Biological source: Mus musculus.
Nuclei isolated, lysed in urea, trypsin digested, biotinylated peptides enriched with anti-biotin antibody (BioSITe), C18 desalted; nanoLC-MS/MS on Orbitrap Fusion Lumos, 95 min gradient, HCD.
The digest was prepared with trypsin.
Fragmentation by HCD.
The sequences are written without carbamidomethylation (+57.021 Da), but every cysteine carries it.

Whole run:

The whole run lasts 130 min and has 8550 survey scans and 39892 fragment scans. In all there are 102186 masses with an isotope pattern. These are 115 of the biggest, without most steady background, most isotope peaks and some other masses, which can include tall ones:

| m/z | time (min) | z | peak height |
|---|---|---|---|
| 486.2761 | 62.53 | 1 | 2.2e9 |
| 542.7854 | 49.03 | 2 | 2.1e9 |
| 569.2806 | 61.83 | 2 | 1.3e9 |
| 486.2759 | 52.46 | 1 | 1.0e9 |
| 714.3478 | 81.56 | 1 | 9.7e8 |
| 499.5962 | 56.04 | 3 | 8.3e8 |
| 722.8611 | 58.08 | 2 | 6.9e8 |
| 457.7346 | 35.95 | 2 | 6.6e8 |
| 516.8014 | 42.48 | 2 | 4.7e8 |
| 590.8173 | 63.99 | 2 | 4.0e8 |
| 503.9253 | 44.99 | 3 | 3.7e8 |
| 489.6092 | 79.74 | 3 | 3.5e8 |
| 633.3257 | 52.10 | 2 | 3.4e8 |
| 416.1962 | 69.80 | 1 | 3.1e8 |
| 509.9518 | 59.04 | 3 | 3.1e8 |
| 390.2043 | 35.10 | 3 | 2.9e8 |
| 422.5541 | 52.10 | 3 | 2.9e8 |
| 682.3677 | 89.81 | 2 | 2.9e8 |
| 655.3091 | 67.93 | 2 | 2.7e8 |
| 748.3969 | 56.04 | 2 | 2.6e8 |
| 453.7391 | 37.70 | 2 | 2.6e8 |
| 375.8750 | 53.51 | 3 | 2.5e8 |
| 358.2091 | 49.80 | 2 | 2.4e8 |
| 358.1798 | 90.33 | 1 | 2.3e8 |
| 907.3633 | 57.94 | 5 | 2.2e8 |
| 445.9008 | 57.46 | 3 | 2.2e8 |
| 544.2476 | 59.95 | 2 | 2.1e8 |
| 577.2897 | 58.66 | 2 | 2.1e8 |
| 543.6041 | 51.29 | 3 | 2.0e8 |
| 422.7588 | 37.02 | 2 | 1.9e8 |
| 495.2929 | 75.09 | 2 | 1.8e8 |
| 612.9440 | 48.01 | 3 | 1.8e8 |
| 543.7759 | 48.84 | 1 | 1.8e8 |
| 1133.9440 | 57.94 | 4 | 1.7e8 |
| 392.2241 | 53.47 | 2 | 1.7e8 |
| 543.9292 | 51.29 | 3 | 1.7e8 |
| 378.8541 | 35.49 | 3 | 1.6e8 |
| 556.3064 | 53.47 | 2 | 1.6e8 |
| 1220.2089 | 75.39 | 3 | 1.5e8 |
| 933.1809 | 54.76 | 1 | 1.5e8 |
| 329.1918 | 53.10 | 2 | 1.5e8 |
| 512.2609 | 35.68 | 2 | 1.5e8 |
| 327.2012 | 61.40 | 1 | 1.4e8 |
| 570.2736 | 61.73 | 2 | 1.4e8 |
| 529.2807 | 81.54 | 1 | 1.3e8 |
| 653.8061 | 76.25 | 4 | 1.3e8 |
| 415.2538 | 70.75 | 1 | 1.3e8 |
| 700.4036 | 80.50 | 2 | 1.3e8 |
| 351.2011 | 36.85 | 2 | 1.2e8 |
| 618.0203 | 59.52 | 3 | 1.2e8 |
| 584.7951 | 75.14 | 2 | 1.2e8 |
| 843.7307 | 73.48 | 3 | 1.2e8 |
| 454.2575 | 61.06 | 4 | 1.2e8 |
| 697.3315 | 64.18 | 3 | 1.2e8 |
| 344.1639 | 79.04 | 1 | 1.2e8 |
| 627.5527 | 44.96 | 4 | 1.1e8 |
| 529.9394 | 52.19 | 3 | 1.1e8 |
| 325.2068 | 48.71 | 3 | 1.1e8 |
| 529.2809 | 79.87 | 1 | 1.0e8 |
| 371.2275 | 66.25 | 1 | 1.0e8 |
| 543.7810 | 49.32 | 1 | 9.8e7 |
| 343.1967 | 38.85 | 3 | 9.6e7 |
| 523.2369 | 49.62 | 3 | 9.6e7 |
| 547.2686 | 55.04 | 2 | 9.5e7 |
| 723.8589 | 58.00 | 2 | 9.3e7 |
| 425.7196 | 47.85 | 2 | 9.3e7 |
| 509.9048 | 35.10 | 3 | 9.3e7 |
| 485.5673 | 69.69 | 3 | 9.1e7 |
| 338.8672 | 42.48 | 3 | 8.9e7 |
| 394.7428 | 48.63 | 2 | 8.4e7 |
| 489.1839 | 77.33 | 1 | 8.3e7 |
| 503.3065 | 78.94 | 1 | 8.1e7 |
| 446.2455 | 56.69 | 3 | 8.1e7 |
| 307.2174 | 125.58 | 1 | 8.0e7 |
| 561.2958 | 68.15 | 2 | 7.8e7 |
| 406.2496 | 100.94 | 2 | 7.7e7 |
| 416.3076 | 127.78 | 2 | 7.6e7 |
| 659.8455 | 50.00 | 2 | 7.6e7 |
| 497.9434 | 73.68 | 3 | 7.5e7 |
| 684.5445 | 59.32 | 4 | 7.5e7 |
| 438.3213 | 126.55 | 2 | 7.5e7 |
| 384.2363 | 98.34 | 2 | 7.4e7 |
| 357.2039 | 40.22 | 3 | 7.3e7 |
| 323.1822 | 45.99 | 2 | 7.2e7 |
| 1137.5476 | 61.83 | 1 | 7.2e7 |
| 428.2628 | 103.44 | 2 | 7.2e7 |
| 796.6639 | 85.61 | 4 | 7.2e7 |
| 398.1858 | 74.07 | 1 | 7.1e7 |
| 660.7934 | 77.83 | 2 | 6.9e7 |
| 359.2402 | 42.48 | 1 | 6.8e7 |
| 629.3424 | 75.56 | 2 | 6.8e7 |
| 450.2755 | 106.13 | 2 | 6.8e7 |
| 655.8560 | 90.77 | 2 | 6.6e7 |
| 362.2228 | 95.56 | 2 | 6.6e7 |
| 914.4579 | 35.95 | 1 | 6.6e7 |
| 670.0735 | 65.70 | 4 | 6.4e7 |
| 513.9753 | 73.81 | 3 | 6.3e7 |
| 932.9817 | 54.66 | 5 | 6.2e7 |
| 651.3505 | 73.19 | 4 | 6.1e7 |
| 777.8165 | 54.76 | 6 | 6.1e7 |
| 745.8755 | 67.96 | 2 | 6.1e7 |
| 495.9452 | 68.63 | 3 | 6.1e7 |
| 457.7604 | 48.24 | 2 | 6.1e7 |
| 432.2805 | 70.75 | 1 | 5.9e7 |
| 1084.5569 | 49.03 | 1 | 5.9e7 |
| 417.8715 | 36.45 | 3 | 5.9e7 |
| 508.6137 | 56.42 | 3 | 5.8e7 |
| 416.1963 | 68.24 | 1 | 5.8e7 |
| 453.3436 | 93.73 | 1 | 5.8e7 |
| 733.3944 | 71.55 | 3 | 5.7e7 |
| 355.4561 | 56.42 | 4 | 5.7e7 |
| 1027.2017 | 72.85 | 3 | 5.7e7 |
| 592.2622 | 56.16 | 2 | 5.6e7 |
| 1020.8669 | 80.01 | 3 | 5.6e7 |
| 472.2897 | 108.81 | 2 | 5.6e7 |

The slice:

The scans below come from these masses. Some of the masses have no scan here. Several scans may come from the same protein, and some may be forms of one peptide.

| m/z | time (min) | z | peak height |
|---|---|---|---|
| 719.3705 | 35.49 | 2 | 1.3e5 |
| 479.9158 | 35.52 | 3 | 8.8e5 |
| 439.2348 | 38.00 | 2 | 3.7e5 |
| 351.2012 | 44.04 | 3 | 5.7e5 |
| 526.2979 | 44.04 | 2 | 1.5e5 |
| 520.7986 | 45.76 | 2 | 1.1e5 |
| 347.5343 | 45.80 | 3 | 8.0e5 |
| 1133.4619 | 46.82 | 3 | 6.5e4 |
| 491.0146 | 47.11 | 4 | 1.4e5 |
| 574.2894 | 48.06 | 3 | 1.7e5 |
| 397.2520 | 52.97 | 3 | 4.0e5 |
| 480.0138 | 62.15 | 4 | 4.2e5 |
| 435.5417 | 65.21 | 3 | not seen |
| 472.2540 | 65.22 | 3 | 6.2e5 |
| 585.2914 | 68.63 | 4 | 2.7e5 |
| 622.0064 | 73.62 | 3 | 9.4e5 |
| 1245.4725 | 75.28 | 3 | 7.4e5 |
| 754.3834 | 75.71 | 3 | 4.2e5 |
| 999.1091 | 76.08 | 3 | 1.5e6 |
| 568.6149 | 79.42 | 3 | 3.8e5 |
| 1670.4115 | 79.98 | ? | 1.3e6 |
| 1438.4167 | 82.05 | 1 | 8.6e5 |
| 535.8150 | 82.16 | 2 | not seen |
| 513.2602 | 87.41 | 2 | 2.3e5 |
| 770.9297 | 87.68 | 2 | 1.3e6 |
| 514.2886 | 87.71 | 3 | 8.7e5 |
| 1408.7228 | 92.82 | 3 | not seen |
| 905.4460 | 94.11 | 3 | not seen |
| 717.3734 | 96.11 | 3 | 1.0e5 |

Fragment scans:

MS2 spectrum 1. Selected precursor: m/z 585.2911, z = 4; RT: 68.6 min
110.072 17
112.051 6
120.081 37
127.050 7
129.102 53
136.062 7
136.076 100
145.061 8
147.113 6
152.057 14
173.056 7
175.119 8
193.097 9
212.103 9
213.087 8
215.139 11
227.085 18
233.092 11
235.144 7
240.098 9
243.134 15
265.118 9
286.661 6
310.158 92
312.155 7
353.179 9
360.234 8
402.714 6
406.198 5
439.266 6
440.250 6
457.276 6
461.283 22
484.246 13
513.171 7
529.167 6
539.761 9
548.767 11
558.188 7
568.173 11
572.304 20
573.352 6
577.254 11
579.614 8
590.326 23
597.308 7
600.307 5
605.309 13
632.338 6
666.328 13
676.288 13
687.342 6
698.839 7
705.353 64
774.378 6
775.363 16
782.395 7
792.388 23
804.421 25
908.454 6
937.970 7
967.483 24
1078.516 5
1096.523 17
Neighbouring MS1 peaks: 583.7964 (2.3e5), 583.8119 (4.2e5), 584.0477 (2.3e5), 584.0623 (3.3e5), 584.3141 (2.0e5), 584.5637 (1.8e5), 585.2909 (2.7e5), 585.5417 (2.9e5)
Identified fragments:
- y1 +K, 147.113
- y3 +GR, 360.234
- y4 +T, 461.283
- y5 +E, 590.326
- y6 +D, 705.353
- y6++, 353.179
- y7 +V, 804.421
- y7++, 402.714
- y8 +Y, 967.483
- y8++, 484.246
- y9 +E, 1096.523
- y9++, 548.767
- y10++ +I, 605.309
- y11++ +K(+226.08), 782.395
- y14++ +PDV, 937.970
- b2 +DG, 173.056
- b6, 676.288
- b7 +V, 775.363
- y1-H2O, 129.102
- y5-H2O++, 286.661
- y6-H2O, 687.342
- y9-H2O, 1078.516
- y9-H2O++, 539.761
- a2, 145.061
- internal PD, 213.087
- internal IE-CO, 215.139
- internal IE, 243.134
- internal PDV, 312.155
- internal IEY, 406.198
- internal KPDV, 440.250
- internal K(+226.08)IE, 597.308
- internal PDVK(+226.08), 666.328
- internal PDVK(+226.08)IE, 908.454
- imm(Y), 136.076
Sequences that fit: {"DGYKPDVK(+226.08)IEYVDETGRK": 0.90}
Protein: U4/U6.U5 tri-snRNP-associated protein 1 (Sart1, Q9Z315)

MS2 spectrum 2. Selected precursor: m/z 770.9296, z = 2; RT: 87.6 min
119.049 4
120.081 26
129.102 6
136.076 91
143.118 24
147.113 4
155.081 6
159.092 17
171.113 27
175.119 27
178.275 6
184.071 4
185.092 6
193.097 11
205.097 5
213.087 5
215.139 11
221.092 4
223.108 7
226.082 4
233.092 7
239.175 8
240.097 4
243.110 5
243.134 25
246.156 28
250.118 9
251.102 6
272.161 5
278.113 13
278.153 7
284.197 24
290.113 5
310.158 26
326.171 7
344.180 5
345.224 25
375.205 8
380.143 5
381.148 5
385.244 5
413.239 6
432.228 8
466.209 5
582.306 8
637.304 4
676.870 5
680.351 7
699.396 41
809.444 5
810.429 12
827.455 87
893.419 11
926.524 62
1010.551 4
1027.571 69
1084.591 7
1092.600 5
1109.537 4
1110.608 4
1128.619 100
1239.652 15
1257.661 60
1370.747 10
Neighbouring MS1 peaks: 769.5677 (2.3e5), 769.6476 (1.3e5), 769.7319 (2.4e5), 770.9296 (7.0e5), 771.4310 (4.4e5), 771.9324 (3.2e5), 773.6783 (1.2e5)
Identified fragments:
- y1 +R, 175.119
- y2 +A, 246.156
- y3 +V, 345.224
- y4 +K(+226.08), 699.396
- y5 +Q, 827.455
- y6 +V, 926.524
- y7 +T, 1027.571
- y8 +T, 1128.619
- y9 +E, 1257.661
- y10 +L, 1370.747
- b2 +GL, 171.113
- b3 +L, 284.197
- b4 +E, 413.239
- y5-NH3, 810.429
- y7-NH3, 1010.551
- y8-H2O, 1110.608
- y9-H2O, 1239.652
- y10-H2O++, 676.870
- a2, 143.118
- a4, 385.244
- internal LE-CO, 215.139
- internal LE, 243.134
- internal LET-H2O, 326.171
- internal LET, 344.180
- internal VQK(+226.08), 582.306
Sequences that fit: {"GLLETTVQK(+226.08)VAR": 0.90}
Protein: U4/U6.U5 tri-snRNP-associated protein 1 (Sart1, Q9Z315)

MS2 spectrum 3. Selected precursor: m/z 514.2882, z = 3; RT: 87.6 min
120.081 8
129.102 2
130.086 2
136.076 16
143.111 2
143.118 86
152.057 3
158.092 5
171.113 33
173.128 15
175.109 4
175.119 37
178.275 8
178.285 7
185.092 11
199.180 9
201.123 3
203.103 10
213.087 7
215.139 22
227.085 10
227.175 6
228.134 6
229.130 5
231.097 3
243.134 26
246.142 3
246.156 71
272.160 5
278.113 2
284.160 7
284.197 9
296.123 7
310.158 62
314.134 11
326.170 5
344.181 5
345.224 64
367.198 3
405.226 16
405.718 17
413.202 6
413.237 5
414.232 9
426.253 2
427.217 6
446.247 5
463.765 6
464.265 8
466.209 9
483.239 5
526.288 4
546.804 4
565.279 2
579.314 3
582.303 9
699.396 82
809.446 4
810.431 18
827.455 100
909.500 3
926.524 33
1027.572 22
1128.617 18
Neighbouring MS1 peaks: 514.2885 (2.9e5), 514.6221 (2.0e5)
Same neutral mass as scan 2, at another charge and at about the same time. The peaks in common include that scan's y1, y2, y3, y4, y5, y6, y7 and y8.
Identified fragments:
- y1 +R, 175.119
- y2 +A, 246.156
- y3 +V, 345.224
- y4 +K(+226.08), 699.396
- y5 +Q, 827.455
- y5++, 414.232
- y6 +V, 926.524
- y6++, 463.765
- y7 +T, 1027.572
- y8 +T, 1128.617
- b2 +GL, 171.113
- b3 +L, 284.197
- b4 +E, 413.237
- y1-NH3, 158.092
- y2-NH3, 229.130
- y5-NH3, 810.431
- y5-NH3++, 405.718
- y6-NH3, 909.500
- a2, 143.118
- internal TV-CO, 173.128
- internal TT-CO, 175.109
- internal TT-H2O, 185.092
- internal LL-CO, 199.180
- internal TV, 201.123
- internal TT, 203.103
- internal ET-H2O, 213.087
- internal LE-CO, 215.139
- internal LL, 227.175
- internal VQ, 228.134
- internal ET, 231.097
- internal LE, 243.134
- internal LET-H2O, 326.170
- internal LET, 344.181
- internal QK(+226.08), 483.239
- internal VQK(+226.08), 582.303
Sequences that fit: {"GLLETTVQK(+226.08)VAR": 0.90}
Protein: U4/U6.U5 tri-snRNP-associated protein 1 (Sart1, Q9Z315)

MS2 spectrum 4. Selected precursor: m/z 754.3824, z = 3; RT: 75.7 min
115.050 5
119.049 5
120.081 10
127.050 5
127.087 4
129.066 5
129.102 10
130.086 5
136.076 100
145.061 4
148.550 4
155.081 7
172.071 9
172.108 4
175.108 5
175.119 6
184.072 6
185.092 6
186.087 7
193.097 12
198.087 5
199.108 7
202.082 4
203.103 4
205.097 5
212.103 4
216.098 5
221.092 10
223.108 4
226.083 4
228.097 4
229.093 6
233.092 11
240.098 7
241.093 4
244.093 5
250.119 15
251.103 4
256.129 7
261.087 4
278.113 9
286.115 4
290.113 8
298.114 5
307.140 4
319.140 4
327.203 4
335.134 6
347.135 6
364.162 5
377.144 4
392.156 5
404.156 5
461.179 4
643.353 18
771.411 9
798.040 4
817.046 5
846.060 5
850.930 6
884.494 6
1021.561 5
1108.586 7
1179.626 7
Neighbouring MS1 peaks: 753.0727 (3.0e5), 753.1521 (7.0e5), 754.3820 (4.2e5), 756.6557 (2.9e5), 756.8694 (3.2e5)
Identified fragments:
- y1 +R, 175.119
- y6, 643.353
- y7 +Q, 771.411
- y8 +I, 884.494
- y9 +H, 1021.561
- y10 +S, 1108.586
- y11 +A, 1179.626
- y15++, 850.930
- b2 +TT, 203.103
- b2-H2O, 185.092
- a2, 175.108
- internal PGT, 256.129
- imm(Y), 136.076
Sequences that fit: {"TTSSAIYMNLASHIQPGTVNR": 0.90}
Protein: Transcriptional repressor p66-beta (Gatad2b, Q8VHR5)

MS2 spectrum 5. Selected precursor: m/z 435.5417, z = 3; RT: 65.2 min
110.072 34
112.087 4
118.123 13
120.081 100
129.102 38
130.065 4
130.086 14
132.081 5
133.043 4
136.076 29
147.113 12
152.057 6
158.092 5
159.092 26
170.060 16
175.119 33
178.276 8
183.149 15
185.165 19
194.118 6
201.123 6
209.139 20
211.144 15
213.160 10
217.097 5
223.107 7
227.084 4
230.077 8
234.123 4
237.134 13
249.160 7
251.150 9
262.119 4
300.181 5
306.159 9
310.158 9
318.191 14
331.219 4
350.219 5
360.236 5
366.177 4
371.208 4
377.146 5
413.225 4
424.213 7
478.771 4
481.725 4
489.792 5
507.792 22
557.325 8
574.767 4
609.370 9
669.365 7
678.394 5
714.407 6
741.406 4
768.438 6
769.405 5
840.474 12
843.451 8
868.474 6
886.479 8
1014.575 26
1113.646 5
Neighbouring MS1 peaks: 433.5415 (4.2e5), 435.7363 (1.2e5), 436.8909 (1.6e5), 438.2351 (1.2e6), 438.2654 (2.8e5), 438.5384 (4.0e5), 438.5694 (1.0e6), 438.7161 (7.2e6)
Identified fragments:
- y1 +R, 175.119
- y2 +R, 331.219
- y6++, 424.213
- y7++ +D, 481.725
- y8++ +W, 574.767
- y1-NH3, 158.092
- a2, 129.102
- imm(R-NH3), 112.087
- imm(W), 159.092
Sequences that fit: {"GVWDTNWDRR": 0.70, "something unlisted": 0.30}
Protein: Serine/threonine-protein phosphatase PGAM5, mitochondrial (Pgam5, Q8BX10), if the peptide is right

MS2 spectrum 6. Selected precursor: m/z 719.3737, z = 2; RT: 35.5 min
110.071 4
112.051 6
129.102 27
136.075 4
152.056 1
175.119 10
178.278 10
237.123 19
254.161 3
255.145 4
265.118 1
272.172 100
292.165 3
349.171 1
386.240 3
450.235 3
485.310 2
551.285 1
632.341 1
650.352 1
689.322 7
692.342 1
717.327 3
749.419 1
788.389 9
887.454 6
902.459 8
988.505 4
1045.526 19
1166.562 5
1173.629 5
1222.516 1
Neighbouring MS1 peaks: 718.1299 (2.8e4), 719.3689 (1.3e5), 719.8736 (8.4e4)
Identified fragments:
- y1 +R, 175.119
- y2 +P, 272.172
- y6, 689.322
- y7 +V, 788.389
- y8 +V, 887.454
- y9 +T, 988.505
- y10 +G, 1045.526
- y11 +K, 1173.629
- b2 +TY, 265.118
- b4 +KG, 450.235
- b5 +T, 551.285
- b6 +V, 650.352
- b7 +V, 749.419
- b11, 1166.562
- y2-H2O, 254.161
- y2-NH3, 255.145
- b6-H2O, 632.341
- a2, 237.123
- internal YK, 292.165
- internal KGTV, 386.240
- imm(Y), 136.075
Sequences that fit: {"TYKGTVVSSQDPR": 0.99}
Protein: 28S rRNA (uridine-N(3))-methyltransferase (Spout1, Q3UHX9)

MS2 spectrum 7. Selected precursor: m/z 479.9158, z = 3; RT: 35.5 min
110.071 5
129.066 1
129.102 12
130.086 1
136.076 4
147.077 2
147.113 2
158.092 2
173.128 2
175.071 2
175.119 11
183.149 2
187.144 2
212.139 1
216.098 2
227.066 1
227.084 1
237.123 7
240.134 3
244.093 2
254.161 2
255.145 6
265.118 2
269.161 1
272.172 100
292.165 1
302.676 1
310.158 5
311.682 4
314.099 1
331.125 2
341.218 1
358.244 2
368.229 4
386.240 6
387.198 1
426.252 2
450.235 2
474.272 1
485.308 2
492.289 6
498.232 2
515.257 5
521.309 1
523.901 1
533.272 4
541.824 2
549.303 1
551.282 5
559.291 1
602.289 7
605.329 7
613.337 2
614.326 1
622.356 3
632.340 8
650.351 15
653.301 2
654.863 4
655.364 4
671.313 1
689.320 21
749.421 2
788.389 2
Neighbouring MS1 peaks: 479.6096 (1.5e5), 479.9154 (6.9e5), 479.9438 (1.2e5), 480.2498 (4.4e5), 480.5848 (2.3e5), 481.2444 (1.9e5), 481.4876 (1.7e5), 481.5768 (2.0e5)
The same neutral mass as scan 6, at another charge and at about the same time. Recurring here: that scan's b4, b5, b6, b7, y1, y2, y6 and y7.
Identified fragments:
- y1 +R, 175.119
- y2 +P, 272.172
- y3 +D, 387.198
- y4 +Q, 515.257
- y5 +S, 602.289
- y6 +S, 689.320
- y7 +V, 788.389
- b2 +TY, 265.118
- b4 +KG, 450.235
- b5 +T, 551.282
- b6 +V, 650.351
- b7 +V, 749.421
- y1-NH3, 158.092
- y2-H2O, 254.161
- y2-NH3, 255.145
- y4-NH3, 498.232
- y6-H2O, 671.313
- b5-H2O, 533.272
- b6-H2O, 632.340
- a2, 237.123
- a6, 622.356
- internal SS-CO, 147.077
- internal SS, 175.071
- internal SQ, 216.098
- internal QD, 244.093
- internal YK, 292.165
- internal SQD, 331.125
- internal KGTV, 386.240
- imm(Y), 136.076
Sequences that fit: {"TYKGTVVSSQDPR": 0.99}
Protein: 28S rRNA (uridine-N(3))-methyltransferase (Spout1, Q3UHX9)

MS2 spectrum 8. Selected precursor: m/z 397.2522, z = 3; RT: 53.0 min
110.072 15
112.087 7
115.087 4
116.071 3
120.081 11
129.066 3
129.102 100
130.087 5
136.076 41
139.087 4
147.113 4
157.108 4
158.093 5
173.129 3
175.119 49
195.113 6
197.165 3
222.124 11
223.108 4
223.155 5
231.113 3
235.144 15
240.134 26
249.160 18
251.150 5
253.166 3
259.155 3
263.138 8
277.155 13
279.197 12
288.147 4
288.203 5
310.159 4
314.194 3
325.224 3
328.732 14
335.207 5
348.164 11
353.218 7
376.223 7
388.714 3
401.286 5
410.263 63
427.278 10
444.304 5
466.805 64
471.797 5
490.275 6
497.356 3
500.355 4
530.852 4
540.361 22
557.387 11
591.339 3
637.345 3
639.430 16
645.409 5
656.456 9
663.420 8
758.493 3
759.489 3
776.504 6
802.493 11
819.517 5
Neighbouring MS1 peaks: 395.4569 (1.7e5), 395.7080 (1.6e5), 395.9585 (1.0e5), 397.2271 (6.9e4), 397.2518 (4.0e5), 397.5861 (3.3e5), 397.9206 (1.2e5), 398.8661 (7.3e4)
Identified fragments:
- y1 +R, 175.119
- y3 +LR, 444.304
- y4 +L, 557.387
- y4++, 279.197
- y5 +V, 656.456
- y5++, 328.732
- y6 +Y, 819.517
- y6++, 410.263
- y7++ +I, 466.805
- y8++ +K, 530.852
- y1-H2O, 157.108
- y1-NH3, 158.093
- y2-NH3, 314.194
- y3-NH3, 427.278
- y4-NH3, 540.361
- y5-NH3, 639.430
- y6-NH3, 802.493
- b2-H2O, 240.134
- b3-H2O, 353.218
- internal YV-CO, 235.144
- internal IY-CO, 249.160
- internal YV, 263.138
- internal IY, 277.155
- internal IYV, 376.223
- imm(R-NH3), 112.087
- imm(Y), 136.076
Sequences that fit: {"EKIYVLLRR": 0.99}
Protein: Enhancer of rudimentary homolog (Erh, P84089)

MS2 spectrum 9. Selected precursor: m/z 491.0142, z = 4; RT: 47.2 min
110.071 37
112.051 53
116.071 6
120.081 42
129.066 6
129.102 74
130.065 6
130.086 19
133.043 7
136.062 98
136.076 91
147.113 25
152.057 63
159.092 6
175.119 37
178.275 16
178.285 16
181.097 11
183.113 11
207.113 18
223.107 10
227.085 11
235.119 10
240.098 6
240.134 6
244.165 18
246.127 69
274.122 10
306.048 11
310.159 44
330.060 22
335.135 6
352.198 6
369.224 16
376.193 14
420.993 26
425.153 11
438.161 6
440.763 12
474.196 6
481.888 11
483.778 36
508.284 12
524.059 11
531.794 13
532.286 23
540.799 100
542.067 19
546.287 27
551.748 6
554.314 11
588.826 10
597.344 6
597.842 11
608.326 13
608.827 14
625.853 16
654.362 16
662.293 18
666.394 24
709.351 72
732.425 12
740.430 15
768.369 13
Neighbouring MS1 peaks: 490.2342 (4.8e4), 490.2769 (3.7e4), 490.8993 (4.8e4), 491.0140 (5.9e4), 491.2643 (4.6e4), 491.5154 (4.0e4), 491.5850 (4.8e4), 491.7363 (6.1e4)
Identified fragments:
- y1 +R, 175.119
- y3 +PP, 369.224
- y6 +PVT, 666.394
- y9++ +SGR, 483.778
- y10++ +N, 540.799
- y11++ +L, 597.344
- y12++ +G, 625.853
- y13++ +G, 654.362
- b7, 768.369
- y3-NH3, 352.198
- y10-H2O++, 531.794
- y10-NH3++, 532.286
- y11-NH3++, 588.826
- b2-NH3, 183.113
- imm(Y), 136.076
Sequences that fit: {"AKYQYGGLNSGRPVTPPR": 0.90}
Protein: Serine/threonine-protein phosphatase PP1-beta catalytic subunit (Ppp1cb, P62141)

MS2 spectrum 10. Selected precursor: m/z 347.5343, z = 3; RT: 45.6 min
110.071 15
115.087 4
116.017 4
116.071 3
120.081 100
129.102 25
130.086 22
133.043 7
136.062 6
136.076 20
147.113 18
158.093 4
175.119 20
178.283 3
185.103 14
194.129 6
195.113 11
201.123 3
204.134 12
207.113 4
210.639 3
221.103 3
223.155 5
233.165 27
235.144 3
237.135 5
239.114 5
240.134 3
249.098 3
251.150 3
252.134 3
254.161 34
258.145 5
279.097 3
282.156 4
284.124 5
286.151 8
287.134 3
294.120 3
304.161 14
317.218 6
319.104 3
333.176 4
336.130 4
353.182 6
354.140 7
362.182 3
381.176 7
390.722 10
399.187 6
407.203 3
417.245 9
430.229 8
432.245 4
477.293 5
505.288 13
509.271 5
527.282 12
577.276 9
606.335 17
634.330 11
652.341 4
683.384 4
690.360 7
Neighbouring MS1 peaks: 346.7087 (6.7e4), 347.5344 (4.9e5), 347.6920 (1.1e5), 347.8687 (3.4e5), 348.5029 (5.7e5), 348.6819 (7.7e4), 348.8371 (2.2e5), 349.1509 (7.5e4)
Identified fragments:
- y1 +K, 147.113
- y3 +GE, 333.176
- y4 +P, 430.229
- y5 +P, 527.282
- y6 +R, 683.384
- y7++ +P, 390.722
- y1-H2O, 129.102
- y1-NH3, 130.086
- y2-H2O, 258.145
- y5-H2O, 509.271
- a2, 233.165
- internal PPG, 252.134
- internal PGE, 284.124
- internal PPGE, 381.176
- internal PRPPG, 505.288
- internal PRPPGE, 634.330
- imm(F), 120.081
Sequences that fit: {"FLPRPPGEK": 0.99}
Protein: H/ACA ribonucleoprotein complex subunit 1 (Gar1, Q9CY66)
Probable co-eluting peptide: DTHICLER, 3+, precursor 348.50. Ions: y1 175.119, y2 304.161, b3 354.140, y3 417.245, y4 577.276, y5 690.360

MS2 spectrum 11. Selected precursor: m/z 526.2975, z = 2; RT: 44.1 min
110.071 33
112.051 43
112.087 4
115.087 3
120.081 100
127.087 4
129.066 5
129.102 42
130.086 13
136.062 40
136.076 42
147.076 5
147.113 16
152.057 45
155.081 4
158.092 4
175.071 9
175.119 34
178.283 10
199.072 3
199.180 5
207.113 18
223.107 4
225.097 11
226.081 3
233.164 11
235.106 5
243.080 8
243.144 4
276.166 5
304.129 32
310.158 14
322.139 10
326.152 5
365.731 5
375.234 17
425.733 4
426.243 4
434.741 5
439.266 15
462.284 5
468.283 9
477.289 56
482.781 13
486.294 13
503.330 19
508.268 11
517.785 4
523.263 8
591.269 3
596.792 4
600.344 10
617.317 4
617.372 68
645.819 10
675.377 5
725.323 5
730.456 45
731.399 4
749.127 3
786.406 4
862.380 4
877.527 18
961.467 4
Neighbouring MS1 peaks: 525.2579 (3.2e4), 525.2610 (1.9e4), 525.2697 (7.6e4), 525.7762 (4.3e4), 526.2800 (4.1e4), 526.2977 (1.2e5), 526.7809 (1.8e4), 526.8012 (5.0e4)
Identified fragments:
- y1 +R, 175.119
- y2 +T, 276.166
- y3 +V, 375.234
- y4 +K, 503.330
- y5 +N, 617.372
- y6 +I, 730.456
- y6++, 365.731
- y7 +F, 877.527
- y7++, 439.266
- y8++ +S, 482.781
- b2 +SS, 175.071
- b3 +F, 322.139
- y1-NH3, 158.092
- y5-NH3, 600.344
- b3-H2O, 304.129
- a2, 147.076
- parent-NH3++, 517.785
- internal SF-CO, 207.113
- internal SF, 235.106
- internal NK, 243.144
- imm(R-NH3), 112.087
- imm(F), 120.081
Sequences that fit: {"SSFINKVTR": 0.99}
Protein: GTP-binding protein 4 (Gtpbp4, Q99ME9)

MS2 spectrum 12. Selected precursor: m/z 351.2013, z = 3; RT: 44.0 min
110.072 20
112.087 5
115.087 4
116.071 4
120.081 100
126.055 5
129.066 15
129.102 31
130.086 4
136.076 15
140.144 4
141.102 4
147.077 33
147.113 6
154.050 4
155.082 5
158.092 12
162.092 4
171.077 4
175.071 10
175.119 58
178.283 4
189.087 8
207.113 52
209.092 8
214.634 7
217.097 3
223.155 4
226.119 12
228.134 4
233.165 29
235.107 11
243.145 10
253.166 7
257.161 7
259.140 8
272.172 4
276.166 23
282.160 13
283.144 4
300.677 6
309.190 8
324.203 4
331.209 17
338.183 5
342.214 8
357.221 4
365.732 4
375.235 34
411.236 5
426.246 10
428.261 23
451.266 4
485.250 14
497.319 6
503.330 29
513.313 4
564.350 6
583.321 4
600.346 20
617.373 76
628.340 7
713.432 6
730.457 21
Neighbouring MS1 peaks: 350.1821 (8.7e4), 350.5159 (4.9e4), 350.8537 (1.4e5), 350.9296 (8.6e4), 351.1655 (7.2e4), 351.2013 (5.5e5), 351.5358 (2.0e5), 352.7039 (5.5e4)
The same neutral mass as scan 11, in a different charge state and at about the same time. Shared peaks include scan 11's b2, y1, y2, y3, y4, y5, y6 and y6++.
Identified fragments:
- y1 +R, 175.119
- y2 +T, 276.166
- y3 +V, 375.235
- y4 +K, 503.330
- y5 +N, 617.373
- y5++, 309.190
- y6 +I, 730.457
- y6++, 365.732
- b2 +SS, 175.071
- y1-NH3, 158.092
- y2-NH3, 259.140
- y3-H2O, 357.221
- y5-NH3, 600.346
- y5-NH3++, 300.677
- y6-NH3, 713.432
- a2, 147.077
- internal SF-CO, 207.113
- internal SF-H2O, 217.097
- internal IN, 228.134
- internal SF, 235.107
- internal NK, 243.145
- internal NKV, 342.214
- imm(R-NH3), 112.087
- imm(F), 120.081
Sequences that fit: {"SSFINKVTR": 0.99}
Protein: GTP-binding protein 4 (Gtpbp4, Q99ME9)

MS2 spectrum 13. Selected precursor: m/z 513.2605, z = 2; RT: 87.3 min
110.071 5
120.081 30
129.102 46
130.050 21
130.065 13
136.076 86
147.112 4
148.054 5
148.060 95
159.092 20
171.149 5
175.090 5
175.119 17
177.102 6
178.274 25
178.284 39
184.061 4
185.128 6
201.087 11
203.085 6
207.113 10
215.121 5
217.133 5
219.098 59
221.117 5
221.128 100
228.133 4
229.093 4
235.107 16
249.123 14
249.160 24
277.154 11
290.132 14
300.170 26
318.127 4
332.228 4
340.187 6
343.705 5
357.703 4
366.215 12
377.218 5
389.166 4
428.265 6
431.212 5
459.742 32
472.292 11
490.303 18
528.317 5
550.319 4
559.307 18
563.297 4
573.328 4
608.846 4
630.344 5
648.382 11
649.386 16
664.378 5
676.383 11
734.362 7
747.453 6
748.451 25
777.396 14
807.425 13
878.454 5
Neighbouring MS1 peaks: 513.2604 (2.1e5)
Identified fragments:
- y1 +E, 148.060
- y2 +A, 219.098
- y6, 777.396
- b2 +TF, 249.123
- b3 +K, 377.218
- b4 +L, 490.303
- b5 +W, 676.383
- b6 +M, 807.425
- b7 +A, 878.454
- y1-H2O, 130.050
- y2-H2O, 201.087
- b4-H2O, 472.292
- a2, 221.128
- internal MA-CO, 175.090
- internal MA, 203.085
- internal WM-CO, 290.132
- internal LW, 300.170
- internal WM, 318.127
- internal WMA, 389.166
- internal KLW, 428.265
- internal LWM, 431.212
- internal KLWM, 559.307
- imm(F), 120.081
- imm(W), 159.092
Sequences that fit: {"TFKLWMAE": 0.99}
Protein: U4/U6 small nuclear ribonucleoprotein Prp4 (Prpf4, Q9DAW6)

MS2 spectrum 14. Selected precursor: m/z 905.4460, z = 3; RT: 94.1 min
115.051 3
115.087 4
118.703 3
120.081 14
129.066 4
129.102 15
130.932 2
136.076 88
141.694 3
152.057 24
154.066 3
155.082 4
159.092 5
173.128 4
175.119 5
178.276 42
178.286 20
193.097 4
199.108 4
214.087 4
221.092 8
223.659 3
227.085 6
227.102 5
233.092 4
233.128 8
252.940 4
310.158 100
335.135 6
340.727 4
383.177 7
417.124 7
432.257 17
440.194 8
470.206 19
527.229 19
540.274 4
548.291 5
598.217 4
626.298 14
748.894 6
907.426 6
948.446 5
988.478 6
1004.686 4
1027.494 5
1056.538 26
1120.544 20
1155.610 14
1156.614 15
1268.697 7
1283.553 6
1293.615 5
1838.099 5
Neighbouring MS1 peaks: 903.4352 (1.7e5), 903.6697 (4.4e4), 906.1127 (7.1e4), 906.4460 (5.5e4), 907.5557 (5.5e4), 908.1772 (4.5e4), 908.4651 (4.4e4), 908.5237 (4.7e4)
Identified fragments:
- y1 +R, 175.119
- y3 +KE, 432.257
- y7, 907.426
- y9 +NV, 1120.544
- y17++, 988.478
- b2 +DK(+226.08), 470.206
- b3 +G, 527.229
- b4 +V, 626.298
- b10, 1283.553
- y9-CH4SO, 1056.538
- y10-CH4SO, 1155.610
- y11-CH4SO, 1268.697
- y10-CH4SO iso1, 1156.614
Sequences that fit: {"DK(+226.08)GVLQDGEDVLVNVNM(+15.99)VDKER": 0.40, "something unlisted": 0.60}
Protein: U4/U6.U5 tri-snRNP-associated protein 1 (Sart1, Q9Z315), if the peptide is right

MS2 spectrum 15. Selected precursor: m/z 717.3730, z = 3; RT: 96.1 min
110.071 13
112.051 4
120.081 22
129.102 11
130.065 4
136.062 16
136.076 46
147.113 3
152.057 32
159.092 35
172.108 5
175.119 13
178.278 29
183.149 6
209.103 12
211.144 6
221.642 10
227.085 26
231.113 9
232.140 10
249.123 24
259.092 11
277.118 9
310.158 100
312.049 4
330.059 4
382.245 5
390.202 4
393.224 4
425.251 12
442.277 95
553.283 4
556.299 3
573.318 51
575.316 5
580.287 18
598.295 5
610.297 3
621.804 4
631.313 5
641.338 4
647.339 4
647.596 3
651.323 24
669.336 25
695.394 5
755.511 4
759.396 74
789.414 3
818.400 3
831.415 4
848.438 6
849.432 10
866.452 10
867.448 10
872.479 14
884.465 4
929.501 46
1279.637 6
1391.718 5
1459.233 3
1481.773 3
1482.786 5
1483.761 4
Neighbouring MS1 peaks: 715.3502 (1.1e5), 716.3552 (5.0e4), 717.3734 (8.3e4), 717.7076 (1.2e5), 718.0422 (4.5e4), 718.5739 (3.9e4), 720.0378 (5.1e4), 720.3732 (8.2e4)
Identified fragments:
- y1 +R, 175.119
- y2 +G, 232.140
- y4 +PL, 442.277
- y4++, 221.642
- y5 +M, 573.318
- y6 +W, 759.396
- y7 +L, 872.479
- y8 +G, 929.501
- y11 +PTK(+226.08), 1481.773
- b2 +EF, 277.118
- b3 +L, 390.202
- b5 +AH, 598.295
- b6 +A, 669.336
- b11, 1391.718
- y4-NH3, 425.251
- b5-H2O, 580.287
- b6-H2O, 651.323
- b8-H2O, 849.432
- a2, 249.123
- a6, 641.338
- internal PL-CO, 183.149
- internal AH, 209.103
- internal PL, 211.144
- internal LAHA, 393.224
- internal PTK(+226.08), 553.283
- internal PTK(+226.08)G, 610.297
- imm(H), 110.071
- imm(F), 120.081
- imm(W), 159.092
- y11 iso1, 1482.786
Sequences that fit: {"EFLAHAPTK(+226.08)GLWMPLGR": 0.90}
Protein: Retinitis pigmentosa 9 protein homolog (rp9, P97762)

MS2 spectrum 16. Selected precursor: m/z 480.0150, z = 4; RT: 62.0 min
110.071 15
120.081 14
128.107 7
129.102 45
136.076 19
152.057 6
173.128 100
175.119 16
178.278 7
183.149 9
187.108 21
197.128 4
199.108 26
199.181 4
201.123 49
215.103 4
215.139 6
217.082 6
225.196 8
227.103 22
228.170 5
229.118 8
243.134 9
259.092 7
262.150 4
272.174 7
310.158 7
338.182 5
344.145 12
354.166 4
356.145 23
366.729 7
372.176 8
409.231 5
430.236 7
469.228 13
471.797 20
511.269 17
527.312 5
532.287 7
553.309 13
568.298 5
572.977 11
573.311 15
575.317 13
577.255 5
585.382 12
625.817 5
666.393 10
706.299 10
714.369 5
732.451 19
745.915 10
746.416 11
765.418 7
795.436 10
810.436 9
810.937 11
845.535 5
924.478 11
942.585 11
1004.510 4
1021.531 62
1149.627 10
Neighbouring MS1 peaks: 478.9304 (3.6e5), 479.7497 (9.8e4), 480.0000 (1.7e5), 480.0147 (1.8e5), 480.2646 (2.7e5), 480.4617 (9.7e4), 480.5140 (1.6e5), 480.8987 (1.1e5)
Identified fragments:
- y1 +R, 175.119
- y2 +Y, 338.182
- y4 +SK, 553.309
- y5 +L, 666.393
- y6 +E, 795.436
- y7 +E, 924.478
- y8 +P, 1021.531
- y8++, 511.269
- y9 +K, 1149.627
- y9++, 575.317
- y12++ +ELV, 745.915
- y13++ +E, 810.436
- y14+++ +P, 572.977
- b2 +TV, 201.123
- y8-NH3, 1004.510
- a2, 173.128
- internal VP, 197.128
- internal PE-CO, 199.108
- internal EL-CO, 215.139
- internal PE, 227.103
- internal VK, 228.170
- internal EL, 243.134
- internal EE, 259.092
- internal EEL-H2O, 354.166
- internal PEE, 356.145
- internal EEL, 372.176
- internal PEEL, 469.228
- internal PEELV, 568.298
- imm(Y), 136.076
- y14+++ iso1, 573.311
- y12++ iso1, 746.416
- y13++ iso1, 810.937
Sequences that fit: {"TVPEELVKPEELSKYR": 0.99}
Protein: Pre-mRNA-processing factor 19 (Prpf19, Q99KP6)

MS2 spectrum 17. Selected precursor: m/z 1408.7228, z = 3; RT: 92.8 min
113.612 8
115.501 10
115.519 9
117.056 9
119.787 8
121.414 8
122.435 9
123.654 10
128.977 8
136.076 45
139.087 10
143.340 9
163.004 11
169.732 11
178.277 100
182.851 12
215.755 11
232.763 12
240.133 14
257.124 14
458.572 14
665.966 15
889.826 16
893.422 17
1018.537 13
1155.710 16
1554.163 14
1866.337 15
Identified fragments: -
Sequences that fit: unknown

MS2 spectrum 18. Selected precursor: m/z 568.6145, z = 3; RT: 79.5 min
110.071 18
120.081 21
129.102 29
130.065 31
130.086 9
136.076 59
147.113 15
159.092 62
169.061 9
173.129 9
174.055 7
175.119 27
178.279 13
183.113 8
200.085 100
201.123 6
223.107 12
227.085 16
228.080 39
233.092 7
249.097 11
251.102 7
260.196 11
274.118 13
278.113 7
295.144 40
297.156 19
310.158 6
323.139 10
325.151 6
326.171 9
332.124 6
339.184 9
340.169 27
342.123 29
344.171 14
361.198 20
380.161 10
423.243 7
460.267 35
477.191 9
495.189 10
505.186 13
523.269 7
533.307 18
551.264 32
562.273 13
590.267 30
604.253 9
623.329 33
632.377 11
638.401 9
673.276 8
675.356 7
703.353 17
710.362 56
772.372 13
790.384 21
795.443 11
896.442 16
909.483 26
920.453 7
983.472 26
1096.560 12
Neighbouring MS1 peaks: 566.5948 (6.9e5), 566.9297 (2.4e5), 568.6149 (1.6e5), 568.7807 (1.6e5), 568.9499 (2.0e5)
Identified fragments:
- y1 +R, 175.119
- y2 +W, 361.198
- y3 +V, 460.267
- y4 +Y, 623.329
- y5 +S, 710.362
- y6 +W, 896.442
- y7 +S, 983.472
- y8 +I, 1096.560
- y2-NH3, 344.171
- b2-H2O, 169.061
- b4-H2O, 325.151
- b6-H2O, 590.267
- b7-H2O, 703.353
- b8-H2O, 790.384
- imm(H), 110.071
- imm(Y), 136.076
- imm(W), 159.092
Sequences that fit: {"EGGVQHISWSYVWR": 0.99}
Protein: U11/U12 small nuclear ribonucleoprotein 25 kDa protein (Snrnp25, Q8VIK1)

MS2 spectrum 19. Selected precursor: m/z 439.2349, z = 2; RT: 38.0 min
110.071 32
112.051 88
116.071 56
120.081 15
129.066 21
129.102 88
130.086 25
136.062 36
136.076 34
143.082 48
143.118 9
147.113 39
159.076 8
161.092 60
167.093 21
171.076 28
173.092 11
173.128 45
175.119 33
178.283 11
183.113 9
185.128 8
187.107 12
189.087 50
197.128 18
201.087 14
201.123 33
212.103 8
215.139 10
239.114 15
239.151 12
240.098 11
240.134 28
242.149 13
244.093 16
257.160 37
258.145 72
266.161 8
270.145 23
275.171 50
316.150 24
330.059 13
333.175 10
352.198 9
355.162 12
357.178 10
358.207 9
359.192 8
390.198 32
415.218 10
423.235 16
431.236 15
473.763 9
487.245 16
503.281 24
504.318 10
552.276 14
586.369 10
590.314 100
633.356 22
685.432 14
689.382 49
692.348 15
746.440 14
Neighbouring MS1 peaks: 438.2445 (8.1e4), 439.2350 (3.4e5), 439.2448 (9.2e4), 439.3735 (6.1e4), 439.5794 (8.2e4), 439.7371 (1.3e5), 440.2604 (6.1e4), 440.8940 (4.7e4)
Identified fragments:
- y1 +K, 147.113
- y2 +Q, 275.171
- y3 +D, 390.198
- y4 +L, 503.281
- y5 +S, 590.314
- y6 +V, 689.382
- b2 +ST, 189.087
- y1-H2O, 129.102
- y1-NH3, 130.086
- y2-H2O, 257.160
- y2-NH3, 258.145
- b2-H2O, 171.076
- b3-H2O, 270.145
- b4-H2O, 357.178
- a2, 161.092
- internal SLD, 316.150
- internal VSLD, 415.218
Sequences that fit: {"STVSLDQK": 0.99}
Protein: U4/U6 small nuclear ribonucleoprotein Prp4 (Prpf4, Q9DAW6)

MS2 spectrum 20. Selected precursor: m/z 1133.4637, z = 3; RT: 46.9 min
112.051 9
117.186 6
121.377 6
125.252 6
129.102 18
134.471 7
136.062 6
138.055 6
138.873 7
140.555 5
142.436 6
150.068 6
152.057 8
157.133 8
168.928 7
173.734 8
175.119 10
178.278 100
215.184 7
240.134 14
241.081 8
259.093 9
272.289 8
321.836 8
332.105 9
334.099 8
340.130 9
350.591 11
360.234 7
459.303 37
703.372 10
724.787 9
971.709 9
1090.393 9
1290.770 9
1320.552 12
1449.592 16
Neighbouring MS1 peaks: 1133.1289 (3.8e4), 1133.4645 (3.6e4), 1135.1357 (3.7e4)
Identified fragments: -
Sequences that fit: no reliable match

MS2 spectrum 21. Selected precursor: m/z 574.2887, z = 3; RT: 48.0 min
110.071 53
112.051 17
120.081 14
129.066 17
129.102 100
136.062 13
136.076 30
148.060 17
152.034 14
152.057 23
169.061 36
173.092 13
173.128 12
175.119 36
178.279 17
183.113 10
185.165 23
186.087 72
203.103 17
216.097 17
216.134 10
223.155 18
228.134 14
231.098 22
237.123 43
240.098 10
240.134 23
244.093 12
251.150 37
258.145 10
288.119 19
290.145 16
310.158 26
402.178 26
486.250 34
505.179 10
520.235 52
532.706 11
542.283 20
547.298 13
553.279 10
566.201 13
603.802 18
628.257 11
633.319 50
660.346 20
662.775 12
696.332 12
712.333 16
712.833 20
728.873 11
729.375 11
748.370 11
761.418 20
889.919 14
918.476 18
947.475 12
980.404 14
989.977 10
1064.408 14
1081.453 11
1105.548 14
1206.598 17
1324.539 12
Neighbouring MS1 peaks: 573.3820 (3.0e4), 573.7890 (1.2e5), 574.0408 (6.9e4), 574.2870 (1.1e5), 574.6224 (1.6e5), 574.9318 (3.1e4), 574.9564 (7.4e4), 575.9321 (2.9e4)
Identified fragments:
- y1 +R, 175.119
- y2 +D, 290.145
- y4 +TE, 520.235
- y5 +L, 633.319
- y6 +K, 761.418
- y8 +GE, 947.475
- y10 +SA, 1105.548
- y10++, 553.279
- y11 +T, 1206.598
- y11++, 603.802
- y12++ +L, 660.346
- y13++ +H, 728.873
- y13+++, 486.250
- b3 +TYH, 402.178
- a2, 237.123
- internal SAG, 216.097
- imm(H), 110.071
- imm(Y), 136.076
- y13++ iso1, 729.375
Sequences that fit: {"TYHLTSAGEKLTEDR": 0.99}
Protein: U11/U12 small nuclear ribonucleoprotein 25 kDa protein (Snrnp25, Q8VIK1)

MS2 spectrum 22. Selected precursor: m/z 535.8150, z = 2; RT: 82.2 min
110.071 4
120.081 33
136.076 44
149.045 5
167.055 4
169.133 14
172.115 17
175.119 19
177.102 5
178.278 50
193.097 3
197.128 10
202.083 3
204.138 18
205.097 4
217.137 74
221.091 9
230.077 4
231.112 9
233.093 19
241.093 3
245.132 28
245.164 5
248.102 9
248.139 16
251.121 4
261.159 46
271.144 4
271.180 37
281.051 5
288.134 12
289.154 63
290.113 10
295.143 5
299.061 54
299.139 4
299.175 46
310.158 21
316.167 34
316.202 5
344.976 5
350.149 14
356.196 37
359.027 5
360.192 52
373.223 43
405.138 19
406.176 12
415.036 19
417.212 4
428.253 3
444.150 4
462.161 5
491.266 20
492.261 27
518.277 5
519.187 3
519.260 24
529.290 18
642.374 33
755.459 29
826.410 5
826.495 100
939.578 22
Identified fragments:
- y1 +R, 175.119
- y2 +K(+226.08), 529.290
- y3 +L, 642.374
- y4 +L, 755.459
- y5 +A, 826.495
- y6 +L, 939.578
- b2 +ML, 245.132
- b3 +A, 316.167
- a2, 217.137
Sequences that fit: {"MLALLK(+226.08)R": 0.90}
Protein: Transcriptional repressor p66-beta (Gatad2b, Q8VHR5)

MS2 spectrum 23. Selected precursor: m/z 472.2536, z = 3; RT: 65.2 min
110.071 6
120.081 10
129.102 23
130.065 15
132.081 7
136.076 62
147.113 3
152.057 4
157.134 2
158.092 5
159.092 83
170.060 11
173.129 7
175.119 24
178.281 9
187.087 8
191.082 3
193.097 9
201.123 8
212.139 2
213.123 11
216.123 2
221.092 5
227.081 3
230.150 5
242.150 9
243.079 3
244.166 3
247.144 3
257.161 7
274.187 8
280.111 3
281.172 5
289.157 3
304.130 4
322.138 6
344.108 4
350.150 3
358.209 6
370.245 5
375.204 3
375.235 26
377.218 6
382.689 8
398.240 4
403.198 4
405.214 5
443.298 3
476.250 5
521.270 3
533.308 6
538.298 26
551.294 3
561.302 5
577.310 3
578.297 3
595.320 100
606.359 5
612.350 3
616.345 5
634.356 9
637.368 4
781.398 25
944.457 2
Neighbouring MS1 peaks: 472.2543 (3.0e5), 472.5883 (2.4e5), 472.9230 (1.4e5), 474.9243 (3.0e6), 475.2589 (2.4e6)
Identified fragments:
- y1 +R, 175.119
- y2 +V, 274.187
- y3 +T, 375.235
- y4 +Y, 538.298
- y5 +G, 595.320
- y6 +W, 781.398
- y7 +Y, 944.457
- b2 +TK, 230.150
- b4 +AG, 358.209
- b6 +LY, 634.356
- y1-NH3, 158.092
- y2-NH3, 257.161
- y4-NH3, 521.270
- y5-H2O, 577.310
- y5-NH3, 578.297
- y5-H2O++, 289.157
- y6-NH3++, 382.689
- b2-H2O, 212.139
- b2-NH3, 213.123
- b6-H2O, 616.345
- a6, 606.359
- internal TV-CO, 173.129
- internal GY-CO, 193.097
- internal TV, 201.123
- internal GY, 221.092
- internal AGL, 242.150
- internal GYT-H2O, 304.130
- internal GYT, 322.138
- internal YW, 350.150
- internal KAGL, 370.245
- internal AGLY, 405.214
- imm(Y), 136.076
- imm(W), 159.092
Sequences that fit: {"TKAGLYWGYTVR": 0.98}
Protein: 28S rRNA (uridine-N(3))-methyltransferase (Spout1, Q3UHX9)

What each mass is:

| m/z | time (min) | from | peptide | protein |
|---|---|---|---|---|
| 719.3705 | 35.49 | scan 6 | TYKGTVVSSQDPR | Spout1 |
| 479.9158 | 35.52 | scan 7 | TYKGTVVSSQDPR | Spout1 |
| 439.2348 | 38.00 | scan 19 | STVSLDQK | Prpf4 |
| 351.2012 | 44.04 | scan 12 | SSFINKVTR | Gtpbp4 |
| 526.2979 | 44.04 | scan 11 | SSFINKVTR | Gtpbp4 |
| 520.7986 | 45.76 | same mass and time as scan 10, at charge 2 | FLPRPPGEK | Gar1 |
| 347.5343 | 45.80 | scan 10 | FLPRPPGEK | Gar1 |
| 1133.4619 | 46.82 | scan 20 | unassigned | - |
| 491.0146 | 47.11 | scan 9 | AKYQYGGLNSGRPVTPPR | Ppp1cb |
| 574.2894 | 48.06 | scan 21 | TYHLTSAGEKLTEDR | Snrnp25 |
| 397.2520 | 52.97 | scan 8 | EKIYVLLRR | Erh |
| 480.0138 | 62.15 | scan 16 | TVPEELVKPEELSKYR | Prpf19 |
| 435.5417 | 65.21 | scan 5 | GVWDTNWDRR (uncertain) | Pgam5, if the peptide is right |
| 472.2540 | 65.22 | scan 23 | TKAGLYWGYTVR | Spout1 |
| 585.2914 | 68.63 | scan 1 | DGYKPDVK(+226.08)IEYVDETGRK | Sart1 |
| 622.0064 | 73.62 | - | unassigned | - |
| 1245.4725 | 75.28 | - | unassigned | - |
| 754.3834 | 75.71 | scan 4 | TTSSAIYMNLASHIQPGTVNR | Gatad2b |
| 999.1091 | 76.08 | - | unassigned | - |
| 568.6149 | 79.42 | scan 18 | EGGVQHISWSYVWR | Snrnp25 |
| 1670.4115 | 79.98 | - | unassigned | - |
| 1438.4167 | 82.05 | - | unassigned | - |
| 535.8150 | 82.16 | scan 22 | MLALLK(+226.08)R | Gatad2b |
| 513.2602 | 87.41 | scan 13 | TFKLWMAE | Prpf4 |
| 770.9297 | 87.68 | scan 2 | GLLETTVQK(+226.08)VAR | Sart1 |
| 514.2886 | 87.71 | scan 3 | GLLETTVQK(+226.08)VAR | Sart1 |
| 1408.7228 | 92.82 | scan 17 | unassigned | - |
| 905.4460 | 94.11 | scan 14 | DK(+226.08)GVLQDGEDVLVNVNM(+15.99)VDKER (only a guess) | Sart1, if the peptide is right |
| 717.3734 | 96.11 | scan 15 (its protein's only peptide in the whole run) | EFLAHAPTK(+226.08)GLWMPLGR | rp9 (rests on one peptide) |

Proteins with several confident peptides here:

- Scans 1, 2 and 3: 2 peptides of U4/U6.U5 tri-snRNP-associated protein 1 (Sart1, Q9Z315). These scans cover residues 655-666 and 708-725 of its 806 residues. Scan 14 may belong here too.
- Scans 4 and 22: 2 peptides of Transcriptional repressor p66-beta (Gatad2b, Q8VHR5). These scans cover residues 45-51 and 312-332 of its 594 residues.
- Scans 6, 7 and 23: 2 peptides of 28S rRNA (uridine-N(3))-methyltransferase (Spout1, Q3UHX9). These scans cover residues 242-266 of its 385 residues.
- Scans 13 and 19: 2 peptides of U4/U6 small nuclear ribonucleoprotein Prp4 (Prpf4, Q9DAW6). These scans cover residues 284-291 and 514-521 of its 521 residues.
- Scans 18 and 21: 2 peptides of U11/U12 small nuclear ribonucleoprotein 25 kDa protein (Snrnp25, Q8VIK1). These scans cover residues 72-100 of its 123 residues.